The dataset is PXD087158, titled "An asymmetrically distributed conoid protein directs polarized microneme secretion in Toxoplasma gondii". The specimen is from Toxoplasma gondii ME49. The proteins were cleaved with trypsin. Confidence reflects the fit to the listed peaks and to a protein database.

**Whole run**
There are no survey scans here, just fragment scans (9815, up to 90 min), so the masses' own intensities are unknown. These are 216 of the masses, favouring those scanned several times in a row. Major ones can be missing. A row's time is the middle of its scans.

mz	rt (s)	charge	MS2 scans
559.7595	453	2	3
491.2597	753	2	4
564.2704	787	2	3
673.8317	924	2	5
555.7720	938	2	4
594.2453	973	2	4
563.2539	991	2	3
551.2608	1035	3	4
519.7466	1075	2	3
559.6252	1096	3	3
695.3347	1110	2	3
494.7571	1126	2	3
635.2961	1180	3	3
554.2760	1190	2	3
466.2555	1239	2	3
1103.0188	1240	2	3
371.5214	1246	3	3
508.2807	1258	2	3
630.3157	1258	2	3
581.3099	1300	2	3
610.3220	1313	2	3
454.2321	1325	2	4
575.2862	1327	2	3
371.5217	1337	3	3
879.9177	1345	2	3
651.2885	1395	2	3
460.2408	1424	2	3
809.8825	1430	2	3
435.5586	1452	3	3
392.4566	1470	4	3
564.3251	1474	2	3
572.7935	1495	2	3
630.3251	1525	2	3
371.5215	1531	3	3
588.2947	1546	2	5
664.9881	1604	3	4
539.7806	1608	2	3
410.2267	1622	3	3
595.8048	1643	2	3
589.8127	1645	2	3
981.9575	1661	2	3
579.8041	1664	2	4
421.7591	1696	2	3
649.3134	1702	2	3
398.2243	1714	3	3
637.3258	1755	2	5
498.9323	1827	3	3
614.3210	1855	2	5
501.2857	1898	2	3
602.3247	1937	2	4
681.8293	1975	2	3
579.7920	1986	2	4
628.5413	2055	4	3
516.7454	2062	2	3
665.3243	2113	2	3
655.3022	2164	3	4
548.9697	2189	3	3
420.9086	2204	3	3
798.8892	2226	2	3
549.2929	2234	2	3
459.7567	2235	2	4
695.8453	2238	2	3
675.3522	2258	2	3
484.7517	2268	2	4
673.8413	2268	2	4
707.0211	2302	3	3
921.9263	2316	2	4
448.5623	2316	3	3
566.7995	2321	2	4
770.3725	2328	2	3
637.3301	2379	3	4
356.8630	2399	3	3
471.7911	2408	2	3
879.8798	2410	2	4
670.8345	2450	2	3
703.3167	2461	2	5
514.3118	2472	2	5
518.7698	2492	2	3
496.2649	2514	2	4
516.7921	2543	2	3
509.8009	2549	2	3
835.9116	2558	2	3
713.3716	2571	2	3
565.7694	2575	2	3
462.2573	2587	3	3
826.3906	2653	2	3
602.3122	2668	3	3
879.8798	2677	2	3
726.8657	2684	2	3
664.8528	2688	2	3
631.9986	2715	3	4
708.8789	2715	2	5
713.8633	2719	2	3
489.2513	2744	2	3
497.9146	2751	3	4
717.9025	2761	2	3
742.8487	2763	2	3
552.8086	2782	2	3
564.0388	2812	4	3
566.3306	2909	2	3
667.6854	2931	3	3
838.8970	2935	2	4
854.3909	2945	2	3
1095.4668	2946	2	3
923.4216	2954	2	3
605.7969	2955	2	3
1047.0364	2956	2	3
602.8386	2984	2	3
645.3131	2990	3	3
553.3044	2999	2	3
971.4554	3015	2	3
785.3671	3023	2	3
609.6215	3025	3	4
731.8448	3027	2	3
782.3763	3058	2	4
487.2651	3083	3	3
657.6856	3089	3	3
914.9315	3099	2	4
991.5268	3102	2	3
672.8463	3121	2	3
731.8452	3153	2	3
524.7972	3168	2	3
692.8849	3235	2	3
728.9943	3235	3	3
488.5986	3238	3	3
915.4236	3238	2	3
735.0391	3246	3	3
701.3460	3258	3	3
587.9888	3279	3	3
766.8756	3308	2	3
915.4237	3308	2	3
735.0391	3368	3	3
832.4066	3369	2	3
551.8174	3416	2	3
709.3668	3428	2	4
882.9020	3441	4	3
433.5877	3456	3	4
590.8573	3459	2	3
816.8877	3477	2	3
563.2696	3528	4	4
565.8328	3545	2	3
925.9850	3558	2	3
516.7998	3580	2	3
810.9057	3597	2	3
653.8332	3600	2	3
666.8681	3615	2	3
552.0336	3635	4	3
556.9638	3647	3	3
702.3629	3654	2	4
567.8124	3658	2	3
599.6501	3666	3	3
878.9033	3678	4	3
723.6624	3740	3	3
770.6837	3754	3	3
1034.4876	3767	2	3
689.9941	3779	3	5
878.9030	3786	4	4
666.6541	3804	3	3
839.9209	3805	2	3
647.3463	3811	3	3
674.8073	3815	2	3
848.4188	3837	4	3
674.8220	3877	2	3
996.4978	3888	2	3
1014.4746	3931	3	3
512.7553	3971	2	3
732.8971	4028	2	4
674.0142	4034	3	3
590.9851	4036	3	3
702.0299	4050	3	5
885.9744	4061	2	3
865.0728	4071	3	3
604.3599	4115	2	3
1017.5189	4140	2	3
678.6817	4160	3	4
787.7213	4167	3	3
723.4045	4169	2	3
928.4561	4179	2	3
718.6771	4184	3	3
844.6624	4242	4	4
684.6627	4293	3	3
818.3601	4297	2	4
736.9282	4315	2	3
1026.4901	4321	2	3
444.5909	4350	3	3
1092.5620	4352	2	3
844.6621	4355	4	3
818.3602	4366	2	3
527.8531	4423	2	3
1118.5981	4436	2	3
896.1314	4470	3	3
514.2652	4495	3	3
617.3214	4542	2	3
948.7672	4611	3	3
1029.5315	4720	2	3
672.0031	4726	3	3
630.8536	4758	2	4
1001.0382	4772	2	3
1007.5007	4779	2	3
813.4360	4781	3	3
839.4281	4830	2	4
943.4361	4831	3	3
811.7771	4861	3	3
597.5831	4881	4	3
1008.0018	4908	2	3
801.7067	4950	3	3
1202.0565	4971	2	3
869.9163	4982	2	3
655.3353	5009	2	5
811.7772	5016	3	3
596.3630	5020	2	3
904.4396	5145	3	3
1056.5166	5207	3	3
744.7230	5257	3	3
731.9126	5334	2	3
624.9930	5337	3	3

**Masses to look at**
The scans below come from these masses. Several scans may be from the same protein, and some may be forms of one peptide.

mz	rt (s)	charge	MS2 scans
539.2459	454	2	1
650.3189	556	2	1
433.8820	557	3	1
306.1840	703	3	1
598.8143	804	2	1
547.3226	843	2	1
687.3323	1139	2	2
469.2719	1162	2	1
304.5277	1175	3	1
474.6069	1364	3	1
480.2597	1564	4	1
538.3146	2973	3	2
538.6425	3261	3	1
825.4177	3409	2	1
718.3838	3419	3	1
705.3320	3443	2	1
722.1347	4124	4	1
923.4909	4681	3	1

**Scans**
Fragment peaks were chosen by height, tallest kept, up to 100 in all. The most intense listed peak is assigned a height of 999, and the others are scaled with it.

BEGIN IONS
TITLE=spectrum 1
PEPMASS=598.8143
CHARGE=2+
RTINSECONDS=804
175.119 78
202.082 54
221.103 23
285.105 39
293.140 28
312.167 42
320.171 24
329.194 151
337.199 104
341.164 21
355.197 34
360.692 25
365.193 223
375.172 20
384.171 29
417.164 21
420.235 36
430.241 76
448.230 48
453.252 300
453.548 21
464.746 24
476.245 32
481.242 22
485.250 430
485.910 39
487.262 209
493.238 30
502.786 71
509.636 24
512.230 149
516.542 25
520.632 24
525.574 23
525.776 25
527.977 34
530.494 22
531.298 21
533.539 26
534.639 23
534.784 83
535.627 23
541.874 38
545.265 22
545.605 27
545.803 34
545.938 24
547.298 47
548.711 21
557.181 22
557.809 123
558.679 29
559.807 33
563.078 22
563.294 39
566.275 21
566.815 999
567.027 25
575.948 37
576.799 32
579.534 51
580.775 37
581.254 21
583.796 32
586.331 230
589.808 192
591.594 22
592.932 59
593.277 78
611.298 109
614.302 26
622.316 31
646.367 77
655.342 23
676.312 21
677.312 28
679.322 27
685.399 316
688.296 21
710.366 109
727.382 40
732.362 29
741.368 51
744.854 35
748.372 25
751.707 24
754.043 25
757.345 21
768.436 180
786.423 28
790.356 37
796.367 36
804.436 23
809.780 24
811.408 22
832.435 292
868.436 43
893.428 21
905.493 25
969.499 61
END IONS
Rank 1: AGVHM(+15.99)VVGTPGR - confident, 99%
Protein: RNA helicase (TGME49_250770, A0A125YLG2)
Ion assignments:
- y1, 175.119
- y3-NH3, 312.167
- y3, 329.194
- a4, 337.199
- int VGTP, 355.197
- b4, 365.193
- int VHM(+15.99), 384.171
- y4, 430.241
- b5-CH4SO, 448.230
- y9-CH4SO^2, 453.252
- y9-H2O^2, 476.245
- y9^2, 485.250
- y5, 487.262
- y10-CH4SO^2, 502.786
- b5, 512.230
- y10-H2O^2, 525.776
- y11-CH4SO^2, 531.298
- y10^2, 534.784
- b6-CH4SO, 547.298
- y11^2, 563.294
- precursor-CH4SO^2, 566.815
- y6, 586.331
- precursor-H2O^2, 589.808
- b6, 611.298
- b7-CH4SO, 646.367
- y7, 685.399
- b7, 710.366
- y8-CH4SO, 768.436
- b9-CH4SO, 804.436
- y8, 832.435
- b9, 868.436
- y9-CH4SO, 905.493
- y9, 969.499

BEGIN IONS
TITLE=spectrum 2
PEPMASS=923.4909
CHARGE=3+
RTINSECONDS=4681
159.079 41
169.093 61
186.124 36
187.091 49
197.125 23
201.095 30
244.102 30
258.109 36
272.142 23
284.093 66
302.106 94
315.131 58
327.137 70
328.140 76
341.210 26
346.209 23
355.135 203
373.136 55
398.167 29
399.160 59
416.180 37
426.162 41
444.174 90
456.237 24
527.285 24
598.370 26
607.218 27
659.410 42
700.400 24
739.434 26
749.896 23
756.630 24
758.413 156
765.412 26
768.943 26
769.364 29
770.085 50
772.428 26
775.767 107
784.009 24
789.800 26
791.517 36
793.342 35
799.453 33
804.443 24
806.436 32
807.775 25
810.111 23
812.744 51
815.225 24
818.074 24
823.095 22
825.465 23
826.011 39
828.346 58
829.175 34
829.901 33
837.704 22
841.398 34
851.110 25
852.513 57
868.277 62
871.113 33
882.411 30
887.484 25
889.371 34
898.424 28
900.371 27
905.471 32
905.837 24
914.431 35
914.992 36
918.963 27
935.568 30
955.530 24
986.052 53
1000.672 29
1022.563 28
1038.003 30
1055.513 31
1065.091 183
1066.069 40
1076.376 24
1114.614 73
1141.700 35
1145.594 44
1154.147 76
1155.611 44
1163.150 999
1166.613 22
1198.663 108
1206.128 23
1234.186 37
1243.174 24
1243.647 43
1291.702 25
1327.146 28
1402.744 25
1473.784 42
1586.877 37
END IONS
Rank 1: EGDAAPVGTTVALLAEKEEDISLIQAK - confident, 99%
Protein: Dihydrolipoamide acetyltransferase component of pyruvate dehydrogenase complex (PDHE2, S8GMY7)
Ion assignments:
- a2, 159.079
- int DAA, 258.109
- int GDAA, 315.131
- y3, 346.209
- b4, 373.136
- a5, 416.180
- b5-H2O, 426.162
- b5, 444.174
- y6, 659.410
- y18^2, 986.052
- y20^2, 1065.091
- y21^2, 1114.614
- y10, 1145.594
- y22-H2O^2, 1154.147
- y22^2, 1163.150
- y23^2, 1198.663
- y24^2, 1234.186
- y25^2, 1291.702
- y12, 1402.744
- y13, 1473.784
- y14, 1586.877

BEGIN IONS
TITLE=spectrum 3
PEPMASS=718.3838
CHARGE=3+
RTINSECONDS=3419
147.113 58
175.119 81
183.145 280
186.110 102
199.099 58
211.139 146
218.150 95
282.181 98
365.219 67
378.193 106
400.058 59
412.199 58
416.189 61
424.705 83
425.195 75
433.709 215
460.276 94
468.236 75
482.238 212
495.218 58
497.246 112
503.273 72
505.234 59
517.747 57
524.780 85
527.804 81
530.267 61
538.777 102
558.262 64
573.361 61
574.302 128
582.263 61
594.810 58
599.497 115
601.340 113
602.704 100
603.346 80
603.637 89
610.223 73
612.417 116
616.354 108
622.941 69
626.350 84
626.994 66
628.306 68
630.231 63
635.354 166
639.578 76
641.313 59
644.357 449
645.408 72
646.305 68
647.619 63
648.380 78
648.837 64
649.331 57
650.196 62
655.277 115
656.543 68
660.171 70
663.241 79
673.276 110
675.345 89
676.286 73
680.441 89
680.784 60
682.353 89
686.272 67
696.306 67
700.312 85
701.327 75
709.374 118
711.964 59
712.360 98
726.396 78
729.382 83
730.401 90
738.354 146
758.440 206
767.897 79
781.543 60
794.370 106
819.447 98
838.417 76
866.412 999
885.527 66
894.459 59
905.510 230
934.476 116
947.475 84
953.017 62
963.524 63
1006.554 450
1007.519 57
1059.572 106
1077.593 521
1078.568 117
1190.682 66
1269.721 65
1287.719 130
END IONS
Rank 1: GPARDPSGQPLATFNAIELAK - confident, 99%
Protein: Dihydrolipoamide acetyltransferase component of pyruvate dehydrogenase complex (PDHE2, S8GMY7)
Ion assignments:
- y1, 147.113
- y2, 218.150
- int PLA, 282.181
- b9-H2O^2, 424.705
- b9-NH3^2, 425.195
- b9^2, 433.709
- y4, 460.276
- b10^2, 482.238
- b5, 497.246
- b11-NH3^2, 530.267
- b11^2, 538.777
- y5, 573.361
- b12^2, 574.302
- b8, 738.354
- y7, 758.440
- a9, 838.417
- b9, 866.412
- y8, 905.510
- y9, 1006.554
- y10, 1077.593
- y11, 1190.682
- y12-H2O, 1269.721
- y12, 1287.719

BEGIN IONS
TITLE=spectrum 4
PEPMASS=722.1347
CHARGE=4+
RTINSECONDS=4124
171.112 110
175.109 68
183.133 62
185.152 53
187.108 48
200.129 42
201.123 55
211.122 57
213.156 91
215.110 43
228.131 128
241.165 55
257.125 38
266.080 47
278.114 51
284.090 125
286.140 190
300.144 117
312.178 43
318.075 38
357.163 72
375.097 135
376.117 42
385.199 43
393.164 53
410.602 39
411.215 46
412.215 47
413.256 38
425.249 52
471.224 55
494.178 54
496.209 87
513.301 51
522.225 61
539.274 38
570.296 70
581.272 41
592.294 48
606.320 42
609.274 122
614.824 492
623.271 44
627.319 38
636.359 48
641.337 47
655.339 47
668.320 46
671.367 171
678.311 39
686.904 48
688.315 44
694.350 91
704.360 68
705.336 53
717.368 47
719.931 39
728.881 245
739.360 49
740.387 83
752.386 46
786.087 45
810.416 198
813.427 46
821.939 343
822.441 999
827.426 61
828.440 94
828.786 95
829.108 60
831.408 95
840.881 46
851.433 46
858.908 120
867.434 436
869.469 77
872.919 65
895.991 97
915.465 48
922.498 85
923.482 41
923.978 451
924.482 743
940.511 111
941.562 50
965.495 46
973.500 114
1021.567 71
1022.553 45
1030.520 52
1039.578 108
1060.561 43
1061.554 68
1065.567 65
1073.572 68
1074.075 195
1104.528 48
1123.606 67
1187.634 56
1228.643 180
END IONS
Rank 1: GIDVQQVSLVINYDLPATKENYIHR - confident, 99%
Protein: RNA helicase (TGME49_250770, A0A125YLG2)
Ion assignments:
- b2, 171.112
- b3, 286.140
- y2, 312.178
- y10-NH3^2, 606.320
- y10^2, 614.824
- y11^2, 671.367
- y12^2, 728.881
- b7, 740.387
- y13^2, 810.416
- b8, 827.426
- y6, 831.408
- y14^2, 867.434
- y15-NH3^2, 915.465
- b9-H2O, 922.498
- b9-NH3, 923.482
- y15^2, 923.978
- y15^2 13C, 924.482
- b9, 940.511
- y16^2, 973.500
- b10-H2O, 1021.567
- b10-NH3, 1022.553
- b10, 1039.578
- y8, 1060.561
- y18^2, 1073.572
- y10, 1228.643

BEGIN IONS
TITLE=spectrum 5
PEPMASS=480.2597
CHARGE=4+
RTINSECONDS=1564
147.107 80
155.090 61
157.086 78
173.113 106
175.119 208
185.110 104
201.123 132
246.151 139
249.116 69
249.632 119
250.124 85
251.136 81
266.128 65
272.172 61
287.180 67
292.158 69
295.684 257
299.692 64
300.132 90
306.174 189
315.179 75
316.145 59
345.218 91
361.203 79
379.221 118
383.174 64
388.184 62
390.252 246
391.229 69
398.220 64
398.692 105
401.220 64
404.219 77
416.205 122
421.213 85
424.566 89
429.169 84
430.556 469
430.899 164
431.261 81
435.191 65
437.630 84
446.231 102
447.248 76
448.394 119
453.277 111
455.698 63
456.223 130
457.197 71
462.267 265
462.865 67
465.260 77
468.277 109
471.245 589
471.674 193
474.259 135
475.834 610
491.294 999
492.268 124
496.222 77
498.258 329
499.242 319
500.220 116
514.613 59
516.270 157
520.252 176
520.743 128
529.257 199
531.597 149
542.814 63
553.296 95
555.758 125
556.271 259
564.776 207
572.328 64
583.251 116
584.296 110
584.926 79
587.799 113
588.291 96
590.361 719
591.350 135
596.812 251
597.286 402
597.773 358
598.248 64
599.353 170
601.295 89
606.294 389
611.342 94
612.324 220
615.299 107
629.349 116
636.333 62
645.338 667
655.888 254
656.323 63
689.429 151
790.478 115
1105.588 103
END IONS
Rank 1: QHLHLPSDEATVVTSKR - confident, 99%
Protein: Dihydrolipoamide acetyltransferase component of pyruvate dehydrogenase complex (PDHE2, S8GMY7)
Ion assignments:
- y1, 175.119
- int TV, 201.123
- y4^2, 246.151
- b4-H2O^2, 249.632
- b4-NH3^2, 250.124
- b2, 266.128
- y5^2, 295.684
- b5-H2O^2, 306.174
- b5^2, 315.179
- y6^2, 345.218
- b3-H2O, 361.203
- b7-H2O^2, 398.220
- y12^3, 430.556
- y8^2, 431.261
- b8-NH3^2, 456.223
- y4, 491.294
- b4-H2O, 498.258
- b4-NH3, 499.242
- b4, 516.270
- b9-H2O^2, 520.252
- b9-NH3^2, 520.743
- b9^2, 529.257
- y10^2, 553.296
- b10^2, 564.776
- y11-NH3^2, 588.291
- y5, 590.361
- y11^2, 596.812
- b11-H2O^2, 606.294
- b5-H2O, 611.342
- b5-NH3, 612.324
- b11^2, 615.299
- b5, 629.349
- y12-H2O^2, 636.333
- y12^2, 645.338
- b12-NH3^2, 656.323
- y6, 689.429
- y7, 790.478
- y10, 1105.588

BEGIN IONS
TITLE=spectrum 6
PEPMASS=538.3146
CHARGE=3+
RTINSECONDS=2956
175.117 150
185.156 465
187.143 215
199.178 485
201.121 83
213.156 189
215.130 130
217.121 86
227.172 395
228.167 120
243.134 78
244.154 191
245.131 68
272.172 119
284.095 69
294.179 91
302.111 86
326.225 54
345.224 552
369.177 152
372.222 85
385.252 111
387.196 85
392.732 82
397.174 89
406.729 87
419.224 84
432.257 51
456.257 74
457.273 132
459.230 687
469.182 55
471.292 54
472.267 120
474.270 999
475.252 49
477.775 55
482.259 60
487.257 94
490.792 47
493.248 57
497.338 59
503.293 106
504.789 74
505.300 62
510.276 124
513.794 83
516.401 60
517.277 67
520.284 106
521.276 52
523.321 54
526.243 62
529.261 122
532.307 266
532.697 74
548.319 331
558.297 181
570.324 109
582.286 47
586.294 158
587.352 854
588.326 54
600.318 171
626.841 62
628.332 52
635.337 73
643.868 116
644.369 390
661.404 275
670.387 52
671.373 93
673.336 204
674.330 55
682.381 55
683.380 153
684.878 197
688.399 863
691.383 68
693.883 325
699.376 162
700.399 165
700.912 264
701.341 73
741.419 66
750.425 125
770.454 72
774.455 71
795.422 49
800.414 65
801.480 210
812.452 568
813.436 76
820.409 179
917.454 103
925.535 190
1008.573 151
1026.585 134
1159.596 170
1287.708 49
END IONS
Rank 1: ILVKNDELTLEGIR - confident, 99%
Protein: RNA helicase (TGME49_250770, A0A125YLG2)
Ion assignments:
- y1, 175.117
- a2, 199.178
- int EL, 243.134
- y5^2, 294.179
- y3, 345.224
- y7-NH3^2, 392.732
- b7^2, 406.729
- y4-H2O, 456.257
- y4, 474.270
- b9-H2O^2, 504.789
- b9^2, 513.794
- precursor-H2O^3, 532.307
- y5-NH3, 570.324
- y5, 587.352
- y11-H2O^2, 635.337
- y6-H2O, 670.387
- y6-NH3, 671.373
- y12-H2O^2, 684.878
- y6, 688.399
- y12^2, 693.883
- y13-H2O^2, 741.419
- y13^2, 750.425
- b7-NH3, 795.422
- y7, 801.480
- b7, 812.452
- b8, 925.535
- b9-H2O, 1008.573
- b9, 1026.585
- y10, 1159.596

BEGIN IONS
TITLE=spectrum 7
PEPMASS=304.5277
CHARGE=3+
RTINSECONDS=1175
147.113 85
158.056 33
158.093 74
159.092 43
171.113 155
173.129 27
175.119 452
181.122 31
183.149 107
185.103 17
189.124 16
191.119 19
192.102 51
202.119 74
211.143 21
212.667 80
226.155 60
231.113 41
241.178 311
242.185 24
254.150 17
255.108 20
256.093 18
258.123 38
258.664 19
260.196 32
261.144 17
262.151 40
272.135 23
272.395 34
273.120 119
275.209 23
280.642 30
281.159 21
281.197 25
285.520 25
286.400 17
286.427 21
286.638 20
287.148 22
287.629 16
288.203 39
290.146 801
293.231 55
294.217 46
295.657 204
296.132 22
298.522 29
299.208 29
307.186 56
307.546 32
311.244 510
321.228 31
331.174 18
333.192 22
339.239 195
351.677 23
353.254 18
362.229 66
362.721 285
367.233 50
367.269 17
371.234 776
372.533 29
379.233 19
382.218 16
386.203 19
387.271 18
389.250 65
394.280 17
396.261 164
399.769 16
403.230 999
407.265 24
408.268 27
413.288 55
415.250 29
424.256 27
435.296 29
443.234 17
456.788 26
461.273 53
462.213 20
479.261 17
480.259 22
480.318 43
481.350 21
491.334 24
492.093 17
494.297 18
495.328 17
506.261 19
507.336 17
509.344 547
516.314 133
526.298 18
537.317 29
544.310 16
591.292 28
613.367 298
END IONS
Rank 1: GIKPILDR - confident, 99%
Protein: RNA helicase (TGME49_250770, A0A125YLG2)
Ion assignments:
- y1-NH3, 158.093
- b2, 171.113
- y1, 175.119
- int PI-CO, 183.149
- y3^2, 202.119
- int PI, 211.143
- int KP, 226.155
- int IK, 242.185
- y4^2, 258.664
- y2-H2O, 272.135
- y2-NH3, 273.120
- b3-H2O, 281.197
- y7^3, 285.520
- y2, 290.146
- precursor-H2O^3, 298.522
- b3, 299.208
- y5^2, 307.186
- int IKP, 339.239
- y6-H2O^2, 362.229
- y6-NH3^2, 362.721
- y6^2, 371.234
- b4-NH3, 379.233
- y3-NH3, 386.203
- b4, 396.261
- y3, 403.230
- a5, 481.350
- b5-H2O, 491.334
- b5, 509.344
- y4, 516.314
- y5, 613.367

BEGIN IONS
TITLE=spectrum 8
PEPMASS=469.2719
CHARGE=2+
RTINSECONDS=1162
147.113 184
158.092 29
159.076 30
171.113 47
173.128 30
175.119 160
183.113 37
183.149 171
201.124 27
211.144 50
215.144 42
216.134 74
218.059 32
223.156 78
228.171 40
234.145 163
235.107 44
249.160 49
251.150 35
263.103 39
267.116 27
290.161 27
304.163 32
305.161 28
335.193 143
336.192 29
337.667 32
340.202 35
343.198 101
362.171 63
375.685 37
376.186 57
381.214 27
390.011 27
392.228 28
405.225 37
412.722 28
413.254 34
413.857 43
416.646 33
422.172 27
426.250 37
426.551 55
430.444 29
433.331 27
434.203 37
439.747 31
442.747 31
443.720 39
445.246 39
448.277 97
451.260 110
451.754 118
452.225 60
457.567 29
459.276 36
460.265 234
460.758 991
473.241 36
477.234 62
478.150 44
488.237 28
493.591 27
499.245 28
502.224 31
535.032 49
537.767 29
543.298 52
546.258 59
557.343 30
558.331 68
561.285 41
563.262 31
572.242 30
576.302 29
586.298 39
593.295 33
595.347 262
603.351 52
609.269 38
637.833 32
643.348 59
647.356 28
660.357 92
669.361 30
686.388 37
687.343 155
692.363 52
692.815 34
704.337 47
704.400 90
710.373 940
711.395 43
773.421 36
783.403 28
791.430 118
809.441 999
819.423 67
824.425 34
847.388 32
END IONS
Rank 1: KVDFLTSK - confident, 99%
Protein: RNA helicase (TGME49_250770, A0A125YLG2)
Ion assignments:
- y1, 147.113
- b2-NH3, 211.144
- y2-H2O, 216.134
- b2, 228.171
- y2, 234.145
- int DF-CO, 235.107
- int DF, 263.103
- y3, 335.193
- b3, 343.198
- int VDF, 362.171
- int DFL, 376.186
- y7^2, 405.225
- y4, 448.277
- precursor-H2O^2, 460.265
- precursor-NH3^2, 460.758
- b4-NH3, 473.241
- int DFLT, 477.234
- y5, 595.347
- b5, 603.351
- b6-H2O, 686.388
- y6-H2O, 692.363
- b6, 704.400
- y6, 710.373
- b7-H2O, 773.421
- b7, 791.430
- y7, 809.441

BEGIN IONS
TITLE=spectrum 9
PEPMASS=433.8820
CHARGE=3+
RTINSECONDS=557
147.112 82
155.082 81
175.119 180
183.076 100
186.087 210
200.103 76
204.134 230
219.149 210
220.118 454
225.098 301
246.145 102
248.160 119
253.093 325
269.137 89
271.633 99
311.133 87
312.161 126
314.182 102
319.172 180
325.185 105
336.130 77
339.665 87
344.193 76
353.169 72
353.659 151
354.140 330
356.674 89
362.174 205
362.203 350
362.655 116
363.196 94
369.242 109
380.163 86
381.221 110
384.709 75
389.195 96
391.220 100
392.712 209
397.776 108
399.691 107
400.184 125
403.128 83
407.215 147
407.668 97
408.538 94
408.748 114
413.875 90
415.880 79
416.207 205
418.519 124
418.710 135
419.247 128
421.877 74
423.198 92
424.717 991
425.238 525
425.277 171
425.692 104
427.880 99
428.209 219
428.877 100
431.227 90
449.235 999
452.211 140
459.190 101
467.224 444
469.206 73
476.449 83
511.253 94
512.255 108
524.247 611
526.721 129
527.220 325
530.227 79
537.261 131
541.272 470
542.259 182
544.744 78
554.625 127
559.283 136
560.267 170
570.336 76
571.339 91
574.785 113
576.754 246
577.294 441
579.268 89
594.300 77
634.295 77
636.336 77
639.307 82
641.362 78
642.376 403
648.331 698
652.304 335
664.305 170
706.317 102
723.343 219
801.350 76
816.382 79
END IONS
Rank 1: HDTIGQAQSGTGK - confident, 99%
Protein: RNA helicase (TGME49_250770, A0A125YLG2)
Ion assignments:
- y1, 147.112
- y2, 204.134
- a2, 225.098
- b2, 253.093
- b3-H2O, 336.130
- y4-H2O, 344.193
- b7-H2O^2, 353.169
- b7-NH3^2, 353.659
- b3, 354.140
- b7^2, 362.174
- y4, 362.203
- precursor-H2O^3, 427.880
- precursor-NH3^3, 428.209
- y5-H2O, 431.227
- y5, 449.235
- b4, 467.224
- b5, 524.247
- y6-H2O, 559.283
- y6-NH3, 560.267
- y6, 577.294
- b6-H2O, 634.295
- y7, 648.331
- b6, 652.304
- b7-NH3, 706.317
- b7, 723.343
- y9-NH3, 816.382

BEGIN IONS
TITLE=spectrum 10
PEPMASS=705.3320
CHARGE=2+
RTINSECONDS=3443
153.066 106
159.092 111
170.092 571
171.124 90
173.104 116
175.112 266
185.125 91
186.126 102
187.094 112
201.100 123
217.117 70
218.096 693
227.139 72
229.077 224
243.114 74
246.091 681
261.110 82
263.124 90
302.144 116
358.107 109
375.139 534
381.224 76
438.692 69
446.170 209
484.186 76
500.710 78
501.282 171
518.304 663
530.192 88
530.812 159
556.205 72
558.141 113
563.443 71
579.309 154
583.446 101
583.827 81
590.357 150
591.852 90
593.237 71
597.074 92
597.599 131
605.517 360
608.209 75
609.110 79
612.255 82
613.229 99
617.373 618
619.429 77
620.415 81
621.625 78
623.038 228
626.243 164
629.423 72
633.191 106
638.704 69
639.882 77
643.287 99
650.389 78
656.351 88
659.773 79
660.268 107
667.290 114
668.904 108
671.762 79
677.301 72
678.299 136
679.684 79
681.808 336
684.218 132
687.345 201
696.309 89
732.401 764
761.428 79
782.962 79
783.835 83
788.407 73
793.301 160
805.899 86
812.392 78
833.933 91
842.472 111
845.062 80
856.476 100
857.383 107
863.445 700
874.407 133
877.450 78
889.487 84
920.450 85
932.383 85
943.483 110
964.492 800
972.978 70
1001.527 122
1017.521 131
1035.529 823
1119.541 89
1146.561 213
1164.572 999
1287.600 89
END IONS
Rank 1: NMEATMDVPVFR - confident, 99%
Protein: Dihydrolipoamide acetyltransferase component of pyruvate dehydrogenase complex (PDHE2, S8GMY7)
Ion assignments:
- a2, 218.096
- b2, 246.091
- b3-NH3, 358.107
- b4, 446.170
- y4-NH3, 501.282
- y4, 518.304
- b5-NH3, 530.192
- y5, 617.373
- y6, 732.401
- y7, 863.445
- y8, 964.492
- y9-H2O, 1017.521
- y9, 1035.529
- y10-H2O, 1146.561
- y10, 1164.572

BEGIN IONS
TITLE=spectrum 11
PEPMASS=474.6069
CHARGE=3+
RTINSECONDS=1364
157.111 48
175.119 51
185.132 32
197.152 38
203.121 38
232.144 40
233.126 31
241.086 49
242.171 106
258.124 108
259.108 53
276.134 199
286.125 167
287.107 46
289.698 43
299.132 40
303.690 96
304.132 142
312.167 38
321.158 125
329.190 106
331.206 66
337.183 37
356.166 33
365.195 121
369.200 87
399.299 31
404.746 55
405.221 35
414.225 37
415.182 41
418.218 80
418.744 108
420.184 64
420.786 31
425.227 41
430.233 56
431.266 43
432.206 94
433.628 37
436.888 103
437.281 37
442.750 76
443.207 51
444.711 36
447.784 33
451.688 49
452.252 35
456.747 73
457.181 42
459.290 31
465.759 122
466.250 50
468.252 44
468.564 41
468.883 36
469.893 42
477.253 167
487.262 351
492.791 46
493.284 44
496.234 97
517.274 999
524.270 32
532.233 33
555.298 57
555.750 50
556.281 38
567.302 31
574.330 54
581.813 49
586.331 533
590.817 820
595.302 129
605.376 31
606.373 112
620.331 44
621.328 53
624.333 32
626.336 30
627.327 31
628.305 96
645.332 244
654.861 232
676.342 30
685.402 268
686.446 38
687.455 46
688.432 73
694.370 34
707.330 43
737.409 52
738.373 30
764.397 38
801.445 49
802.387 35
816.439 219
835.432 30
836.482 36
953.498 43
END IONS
Compared with scan 1, the neutral mass is about 225.18 Da heavier. Shared peaks include scan 1's y1, y3, y5, y6 and y7. Moved by the same mass: scan 1's b5 to 737.409 (b7 here), b6 to 836.482 (b8 here).
Rank 1: LKAGVHMVVGTPGR - confident, 99%
Protein: RNA helicase (TGME49_250770, A0A125YLG2)
Ion assignments:
- y1, 175.119
- b6^2, 303.690
- y3-NH3, 312.167
- y3, 329.190
- int AGVH, 365.195
- b8^2, 418.744
- y9-H2O^2, 468.252
- y9^2, 477.253
- y5, 487.262
- y11^2, 555.298
- y12-H2O^2, 581.813
- y6, 586.331
- y12^2, 590.817
- b6, 606.373
- y13^2, 654.861
- y7, 685.402
- b7, 737.409
- y8, 816.439
- b8, 836.482
- y9, 953.498

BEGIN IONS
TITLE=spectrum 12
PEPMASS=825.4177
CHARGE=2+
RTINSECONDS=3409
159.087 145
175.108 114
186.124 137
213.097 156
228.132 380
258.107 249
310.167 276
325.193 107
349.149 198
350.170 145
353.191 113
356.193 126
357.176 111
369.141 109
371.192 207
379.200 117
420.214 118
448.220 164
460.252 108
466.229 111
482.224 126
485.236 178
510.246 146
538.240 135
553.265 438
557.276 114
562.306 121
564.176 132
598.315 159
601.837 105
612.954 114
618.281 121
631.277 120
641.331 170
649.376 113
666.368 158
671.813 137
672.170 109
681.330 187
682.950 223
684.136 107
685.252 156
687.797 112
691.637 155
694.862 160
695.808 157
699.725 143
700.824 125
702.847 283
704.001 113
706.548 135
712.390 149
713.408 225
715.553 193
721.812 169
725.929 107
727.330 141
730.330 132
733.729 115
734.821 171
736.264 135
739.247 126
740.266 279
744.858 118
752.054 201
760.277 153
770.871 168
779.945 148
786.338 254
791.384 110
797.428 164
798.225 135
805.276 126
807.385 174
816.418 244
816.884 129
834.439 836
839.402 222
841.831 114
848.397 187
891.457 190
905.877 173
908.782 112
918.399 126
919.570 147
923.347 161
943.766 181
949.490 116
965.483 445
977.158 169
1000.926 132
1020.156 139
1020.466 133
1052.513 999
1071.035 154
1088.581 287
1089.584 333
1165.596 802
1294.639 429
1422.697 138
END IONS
Rank 1: GAVQEISMPALSSTMK - confident, 99%
Protein: Dihydrolipoamide acetyltransferase component of pyruvate dehydrogenase complex (PDHE2, S8GMY7)
Ion assignments:
- b3, 228.132
- b4, 356.193
- int VQE, 357.176
- int QEI, 371.192
- y3, 379.200
- y4-H2O, 448.220
- y4, 466.229
- b5, 485.236
- y5, 553.265
- b6, 598.315
- y13-H2O^2, 702.847
- precursor-H2O^2, 816.418
- y8, 834.439
- y9, 965.483
- y10, 1052.513
- y11, 1165.596
- y12, 1294.639
- y13, 1422.697

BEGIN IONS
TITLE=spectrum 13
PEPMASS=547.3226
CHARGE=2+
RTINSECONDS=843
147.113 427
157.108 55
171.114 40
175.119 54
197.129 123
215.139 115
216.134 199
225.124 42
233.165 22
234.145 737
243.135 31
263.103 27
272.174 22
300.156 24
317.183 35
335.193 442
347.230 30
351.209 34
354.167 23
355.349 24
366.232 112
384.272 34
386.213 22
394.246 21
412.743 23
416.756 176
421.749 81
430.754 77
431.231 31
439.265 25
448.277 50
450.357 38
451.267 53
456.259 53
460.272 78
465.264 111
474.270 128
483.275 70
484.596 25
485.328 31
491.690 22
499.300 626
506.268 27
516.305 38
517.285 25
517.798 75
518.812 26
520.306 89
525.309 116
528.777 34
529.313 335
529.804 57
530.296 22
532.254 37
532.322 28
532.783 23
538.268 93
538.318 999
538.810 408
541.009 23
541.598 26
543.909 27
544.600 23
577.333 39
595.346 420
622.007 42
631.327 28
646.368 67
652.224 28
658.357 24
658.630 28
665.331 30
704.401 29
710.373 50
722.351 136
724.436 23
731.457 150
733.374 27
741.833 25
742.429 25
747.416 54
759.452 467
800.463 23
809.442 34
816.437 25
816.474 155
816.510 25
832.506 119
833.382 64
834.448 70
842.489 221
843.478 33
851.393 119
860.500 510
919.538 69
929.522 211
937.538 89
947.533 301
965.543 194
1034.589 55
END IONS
Compared with scan 8, this peptide measures about 156.10 Da heavier. Recurring here: scan 8's y1, y2, y3, y4, y5, y6 and y7. Moved by the same mass: that scan's b2 to 384.272 (b3 here), b3 to 499.300 (b4 here), b5 to 759.452 (b6 here), b6 to 860.500 (b7 here), b7 to 947.533 (b8 here).
Rank 1: RKVDFLTSK - confident, 99%
Protein: RNA helicase (TGME49_250770, A0A125YLG2)
Ion assignments:
- y1, 147.113
- int LT-H2O, 197.129
- int LT, 215.139
- y2-H2O, 216.134
- y2, 234.145
- int DF, 263.103
- y3-H2O, 317.183
- y3, 335.193
- b3, 384.272
- b7-H2O^2, 421.749
- b7^2, 430.754
- y4, 448.277
- b8-H2O^2, 465.264
- b8^2, 474.270
- b4, 499.300
- precursor-H2O^2, 538.318
- precursor-NH3^2, 538.810
- y5-H2O, 577.333
- y5, 595.346
- b5, 646.368
- y6, 710.373
- a6, 731.457
- b6-NH3, 742.429
- b6, 759.452
- y7, 809.442
- a7, 832.506
- b7-H2O, 842.489
- b7-NH3, 843.478
- b7, 860.500
- a8, 919.538
- b8-H2O, 929.522
- y8, 937.538
- b8, 947.533

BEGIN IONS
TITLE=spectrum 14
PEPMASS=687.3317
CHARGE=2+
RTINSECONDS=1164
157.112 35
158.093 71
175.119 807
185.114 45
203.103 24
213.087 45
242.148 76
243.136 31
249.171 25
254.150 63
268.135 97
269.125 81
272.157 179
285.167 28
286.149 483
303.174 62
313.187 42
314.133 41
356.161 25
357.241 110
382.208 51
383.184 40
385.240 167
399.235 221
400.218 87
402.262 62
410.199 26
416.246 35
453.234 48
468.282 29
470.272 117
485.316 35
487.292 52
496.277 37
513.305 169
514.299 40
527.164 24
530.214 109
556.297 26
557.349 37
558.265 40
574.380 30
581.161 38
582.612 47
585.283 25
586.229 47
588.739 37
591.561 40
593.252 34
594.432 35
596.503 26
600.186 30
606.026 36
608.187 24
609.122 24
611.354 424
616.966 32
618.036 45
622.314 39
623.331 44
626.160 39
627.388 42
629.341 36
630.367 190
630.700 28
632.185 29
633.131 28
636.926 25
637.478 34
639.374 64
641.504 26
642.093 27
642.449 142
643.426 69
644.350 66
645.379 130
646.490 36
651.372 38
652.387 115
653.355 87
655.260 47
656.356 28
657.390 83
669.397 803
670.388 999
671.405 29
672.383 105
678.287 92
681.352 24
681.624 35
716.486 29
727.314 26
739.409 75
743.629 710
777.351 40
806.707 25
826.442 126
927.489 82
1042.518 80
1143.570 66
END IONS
Rank 1: ETTDTSQPPLER - confident, 99%
Protein: Uncharacterized protein (TGME49_245640, A0A125YPZ5)
Ion assignments:
- y1-NH3, 158.093
- y1, 175.119
- a2, 203.103
- b2-H2O, 213.087
- y2-H2O, 286.149
- b3-H2O, 314.133
- y3-H2O, 399.235
- y3-NH3, 400.218
- y4, 514.299
- b5-H2O, 530.214
- y5, 611.354
- y6, 739.409
- y7, 826.442
- y8, 927.489
- y9, 1042.518
- y10, 1143.570

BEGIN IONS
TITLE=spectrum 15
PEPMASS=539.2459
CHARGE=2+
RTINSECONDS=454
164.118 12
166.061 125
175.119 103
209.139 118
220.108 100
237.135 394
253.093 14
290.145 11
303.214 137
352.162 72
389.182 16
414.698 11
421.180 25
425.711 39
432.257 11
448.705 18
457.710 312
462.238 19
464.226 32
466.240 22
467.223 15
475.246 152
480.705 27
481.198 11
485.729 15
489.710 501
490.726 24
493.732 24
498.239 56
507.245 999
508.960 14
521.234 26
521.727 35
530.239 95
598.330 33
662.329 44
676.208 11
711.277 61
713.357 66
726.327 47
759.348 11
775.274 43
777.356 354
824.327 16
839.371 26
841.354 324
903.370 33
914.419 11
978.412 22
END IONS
Rank 1: VHDM(+15.99)M(+15.99)EKR - confident, 99%
Protein: RNA helicase (TGME49_250770, A0A125YLG2)
Ion assignments:
- y1, 175.119
- a2, 209.139
- b2, 237.135
- int HD, 253.093
- y2, 303.214
- b3, 352.162
- y6-CH4SO^2, 389.182
- y6^2, 421.180
- y3, 432.257
- y7-CH4SO^2, 457.710
- y7-H2O^2, 480.705
- y7-NH3^2, 481.198
- y7^2, 489.710
- precursor-CH4SO^2, 507.245
- precursor-H2O^2, 530.239
- y5-CH4SO, 662.329
- b6-CH4SO, 711.277
- y5, 726.327
- b6, 775.274
- y6-CH4SO, 777.356
- y6-NH3, 824.327
- b7-CH4SO, 839.371
- y6, 841.354
- b7, 903.370
- y7-CH4SO, 914.419
- y7, 978.412

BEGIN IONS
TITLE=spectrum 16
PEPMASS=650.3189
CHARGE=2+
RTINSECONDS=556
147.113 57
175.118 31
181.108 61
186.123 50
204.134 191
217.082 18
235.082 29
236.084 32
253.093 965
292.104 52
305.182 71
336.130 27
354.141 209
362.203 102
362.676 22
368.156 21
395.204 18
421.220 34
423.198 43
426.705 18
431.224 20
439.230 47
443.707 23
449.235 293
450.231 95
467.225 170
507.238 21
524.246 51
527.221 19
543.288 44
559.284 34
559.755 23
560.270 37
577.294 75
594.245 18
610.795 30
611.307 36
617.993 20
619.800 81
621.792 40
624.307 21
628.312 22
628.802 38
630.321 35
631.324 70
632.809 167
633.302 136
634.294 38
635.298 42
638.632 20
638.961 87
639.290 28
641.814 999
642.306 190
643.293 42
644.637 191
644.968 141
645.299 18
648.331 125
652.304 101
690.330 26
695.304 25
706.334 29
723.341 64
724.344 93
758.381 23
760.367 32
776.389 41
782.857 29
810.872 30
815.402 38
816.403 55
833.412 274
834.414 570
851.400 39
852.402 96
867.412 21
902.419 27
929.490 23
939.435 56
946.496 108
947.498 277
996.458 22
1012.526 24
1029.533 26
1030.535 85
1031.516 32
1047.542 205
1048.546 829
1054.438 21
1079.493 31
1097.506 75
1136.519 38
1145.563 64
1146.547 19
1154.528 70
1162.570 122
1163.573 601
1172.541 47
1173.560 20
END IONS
The same neutral mass as scan 9, in a different charge state and at about the same time. Recurring here: that scan's b6, b7, y1, y2, y4, y5, y6 and y7.
Rank 1: HDTIGQAQSGTGK - confident, 99%
Protein: RNA helicase (TGME49_250770, A0A125YLG2)
Ion assignments:
- y1, 147.113
- y2-H2O, 186.123
- y2, 204.134
- int DT, 217.082
- b2-H2O, 235.082
- b2, 253.093
- y3, 305.182
- b3-H2O, 336.130
- b3, 354.141
- y4, 362.203
- y5-H2O, 431.224
- a4, 439.230
- y5, 449.235
- b4, 467.225
- b5, 524.246
- y6-H2O, 559.284
- y6-NH3, 560.270
- y6, 577.294
- a6, 624.307
- y7-H2O, 630.321
- b6-H2O, 634.294
- y7, 648.331
- b6, 652.304
- b7, 723.341
- y8-H2O, 758.381
- y8, 776.389
- y9-H2O, 815.402
- y9, 833.412
- b8, 851.400
- y10, 946.496
- y11-H2O, 1029.533
- y11, 1047.542
- y12, 1162.570

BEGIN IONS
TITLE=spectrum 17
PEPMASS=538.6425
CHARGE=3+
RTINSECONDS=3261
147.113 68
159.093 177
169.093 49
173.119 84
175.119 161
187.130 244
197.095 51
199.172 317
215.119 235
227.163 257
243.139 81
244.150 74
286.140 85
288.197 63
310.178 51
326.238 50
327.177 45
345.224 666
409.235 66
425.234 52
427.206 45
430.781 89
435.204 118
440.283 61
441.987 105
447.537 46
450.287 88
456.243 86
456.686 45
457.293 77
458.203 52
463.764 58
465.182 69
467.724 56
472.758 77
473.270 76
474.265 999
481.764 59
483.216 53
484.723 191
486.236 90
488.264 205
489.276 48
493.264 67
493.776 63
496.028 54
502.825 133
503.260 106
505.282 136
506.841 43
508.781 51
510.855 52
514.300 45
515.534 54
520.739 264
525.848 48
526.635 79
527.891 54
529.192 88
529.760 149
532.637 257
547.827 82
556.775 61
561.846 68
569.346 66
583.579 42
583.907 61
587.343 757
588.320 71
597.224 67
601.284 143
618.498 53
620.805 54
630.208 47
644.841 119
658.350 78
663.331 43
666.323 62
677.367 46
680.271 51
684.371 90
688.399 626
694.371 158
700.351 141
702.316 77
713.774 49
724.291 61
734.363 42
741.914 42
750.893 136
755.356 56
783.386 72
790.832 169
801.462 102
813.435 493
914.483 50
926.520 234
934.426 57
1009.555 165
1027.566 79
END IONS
Compared with scan 6, the neutral mass is about 0.98 Da heavier. Shared peaks include that scan's y1, y3, y4 and y6. Moved by the same mass, divided by the ion's charge: that scan's b7 to 813.435, b8 to 926.520, b9 to 1027.566, y12^2 to 694.371.
Rank 1: ILVKN(+0.98)DELTLEGIR - fairly confident, 95%
Protein: RNA helicase (TGME49_250770, A0A125YLG2)
Ion assignments:
- y3^2, 173.119
- y1, 175.119
- y3, 345.224
- b8^2, 463.764
- y4, 474.265
- b9-H2O^2, 505.282
- precursor-H2O^3, 532.637
- y5-H2O, 569.346
- y11^2, 644.841
- y6, 688.399
- y12^2, 694.371
- y13-H2O^2, 741.914
- b7, 813.435
- b8, 926.520
- b9-H2O, 1009.555
- b9, 1027.566

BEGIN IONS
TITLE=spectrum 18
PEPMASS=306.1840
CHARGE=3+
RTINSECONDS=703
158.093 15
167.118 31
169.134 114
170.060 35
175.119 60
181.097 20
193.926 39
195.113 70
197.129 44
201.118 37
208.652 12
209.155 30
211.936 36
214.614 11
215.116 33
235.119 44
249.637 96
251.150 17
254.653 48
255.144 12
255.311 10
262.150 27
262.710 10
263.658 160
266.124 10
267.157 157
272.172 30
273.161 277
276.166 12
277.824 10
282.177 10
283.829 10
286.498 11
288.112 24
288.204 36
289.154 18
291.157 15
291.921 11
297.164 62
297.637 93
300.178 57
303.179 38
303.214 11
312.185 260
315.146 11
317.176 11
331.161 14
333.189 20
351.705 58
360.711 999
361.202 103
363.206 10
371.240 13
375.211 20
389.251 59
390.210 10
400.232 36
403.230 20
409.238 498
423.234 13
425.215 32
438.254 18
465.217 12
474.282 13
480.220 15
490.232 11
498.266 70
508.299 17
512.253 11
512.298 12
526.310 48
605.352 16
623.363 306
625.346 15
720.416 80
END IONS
Rank 1: VPPPHTLR - confident, 99%
Protein: Dihydrolipoamide acetyltransferase component of pyruvate dehydrogenase complex (PDHE2, S8GMY7)
Ion assignments:
- y1-NH3, 158.093
- int PP-CO, 167.118
- a2, 169.134
- y1, 175.119
- int PP, 195.113
- b2, 197.129
- int PH, 235.119
- y4-H2O^2, 254.653
- y4-NH3^2, 255.144
- y4^2, 263.658
- y7^3, 273.161
- y2, 288.204
- precursor-H2O^3, 300.178
- y5-H2O^2, 303.179
- y5^2, 312.185
- y6-H2O^2, 351.705
- y6^2, 360.711
- y3-H2O, 371.240
- y3, 389.251
- y7-H2O^2, 400.232
- y7^2, 409.238
- y4-H2O, 508.299
- y4, 526.310
- y5-H2O, 605.352
- y5, 623.363
- y6, 720.416

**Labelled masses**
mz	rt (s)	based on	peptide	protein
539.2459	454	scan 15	VHDM(+15.99)M(+15.99)EKR	RNA helicase (A0A125YLG2)
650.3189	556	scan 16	HDTIGQAQSGTGK	RNA helicase (A0A125YLG2)
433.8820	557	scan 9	HDTIGQAQSGTGK	RNA helicase (A0A125YLG2)
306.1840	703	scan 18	VPPPHTLR	PDHE2
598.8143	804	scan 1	AGVHM(+15.99)VVGTPGR	RNA helicase (A0A125YLG2)
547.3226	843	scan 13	RKVDFLTSK	RNA helicase (A0A125YLG2)
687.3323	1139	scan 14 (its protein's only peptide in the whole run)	ETTDTSQPPLER	Uncharacterized protein (A0A125YPZ5) (rests on one peptide)
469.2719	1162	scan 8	KVDFLTSK	RNA helicase (A0A125YLG2)
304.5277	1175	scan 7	GIKPILDR	RNA helicase (A0A125YLG2)
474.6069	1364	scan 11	LKAGVHMVVGTPGR	RNA helicase (A0A125YLG2)
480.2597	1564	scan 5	QHLHLPSDEATVVTSKR	PDHE2
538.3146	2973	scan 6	ILVKNDELTLEGIR	RNA helicase (A0A125YLG2)
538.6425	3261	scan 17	ILVKN(+0.98)DELTLEGIR	RNA helicase (A0A125YLG2)
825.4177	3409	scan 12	GAVQEISMPALSSTMK	PDHE2
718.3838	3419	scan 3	GPARDPSGQPLATFNAIELAK	PDHE2
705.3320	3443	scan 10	NMEATMDVPVFR	PDHE2
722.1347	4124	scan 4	GIDVQQVSLVINYDLPATKENYIHR	RNA helicase (A0A125YLG2)
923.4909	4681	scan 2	EGDAAPVGTTVALLAEKEEDISLIQAK	PDHE2

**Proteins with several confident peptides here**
- Scans 1, 4, 6, 7, 8, 9, 11, 13, 15, 16 and 17: 9 peptides of RNA helicase (TGME49_250770, A0A125YLG2). These scans cover residues 69-89, 154-175, 240-253, 289-297 and 341-365 of its 412 residues.
- Scans 2, 3, 5, 10, 12 and 18: 6 peptides of Dihydrolipoamide acetyltransferase component of pyruvate dehydrogenase complex (PDHE2, S8GMY7). These scans cover residues 132-147, 195-221, 559-566, 603-623, 648-664 and 693-704 of its 929 residues.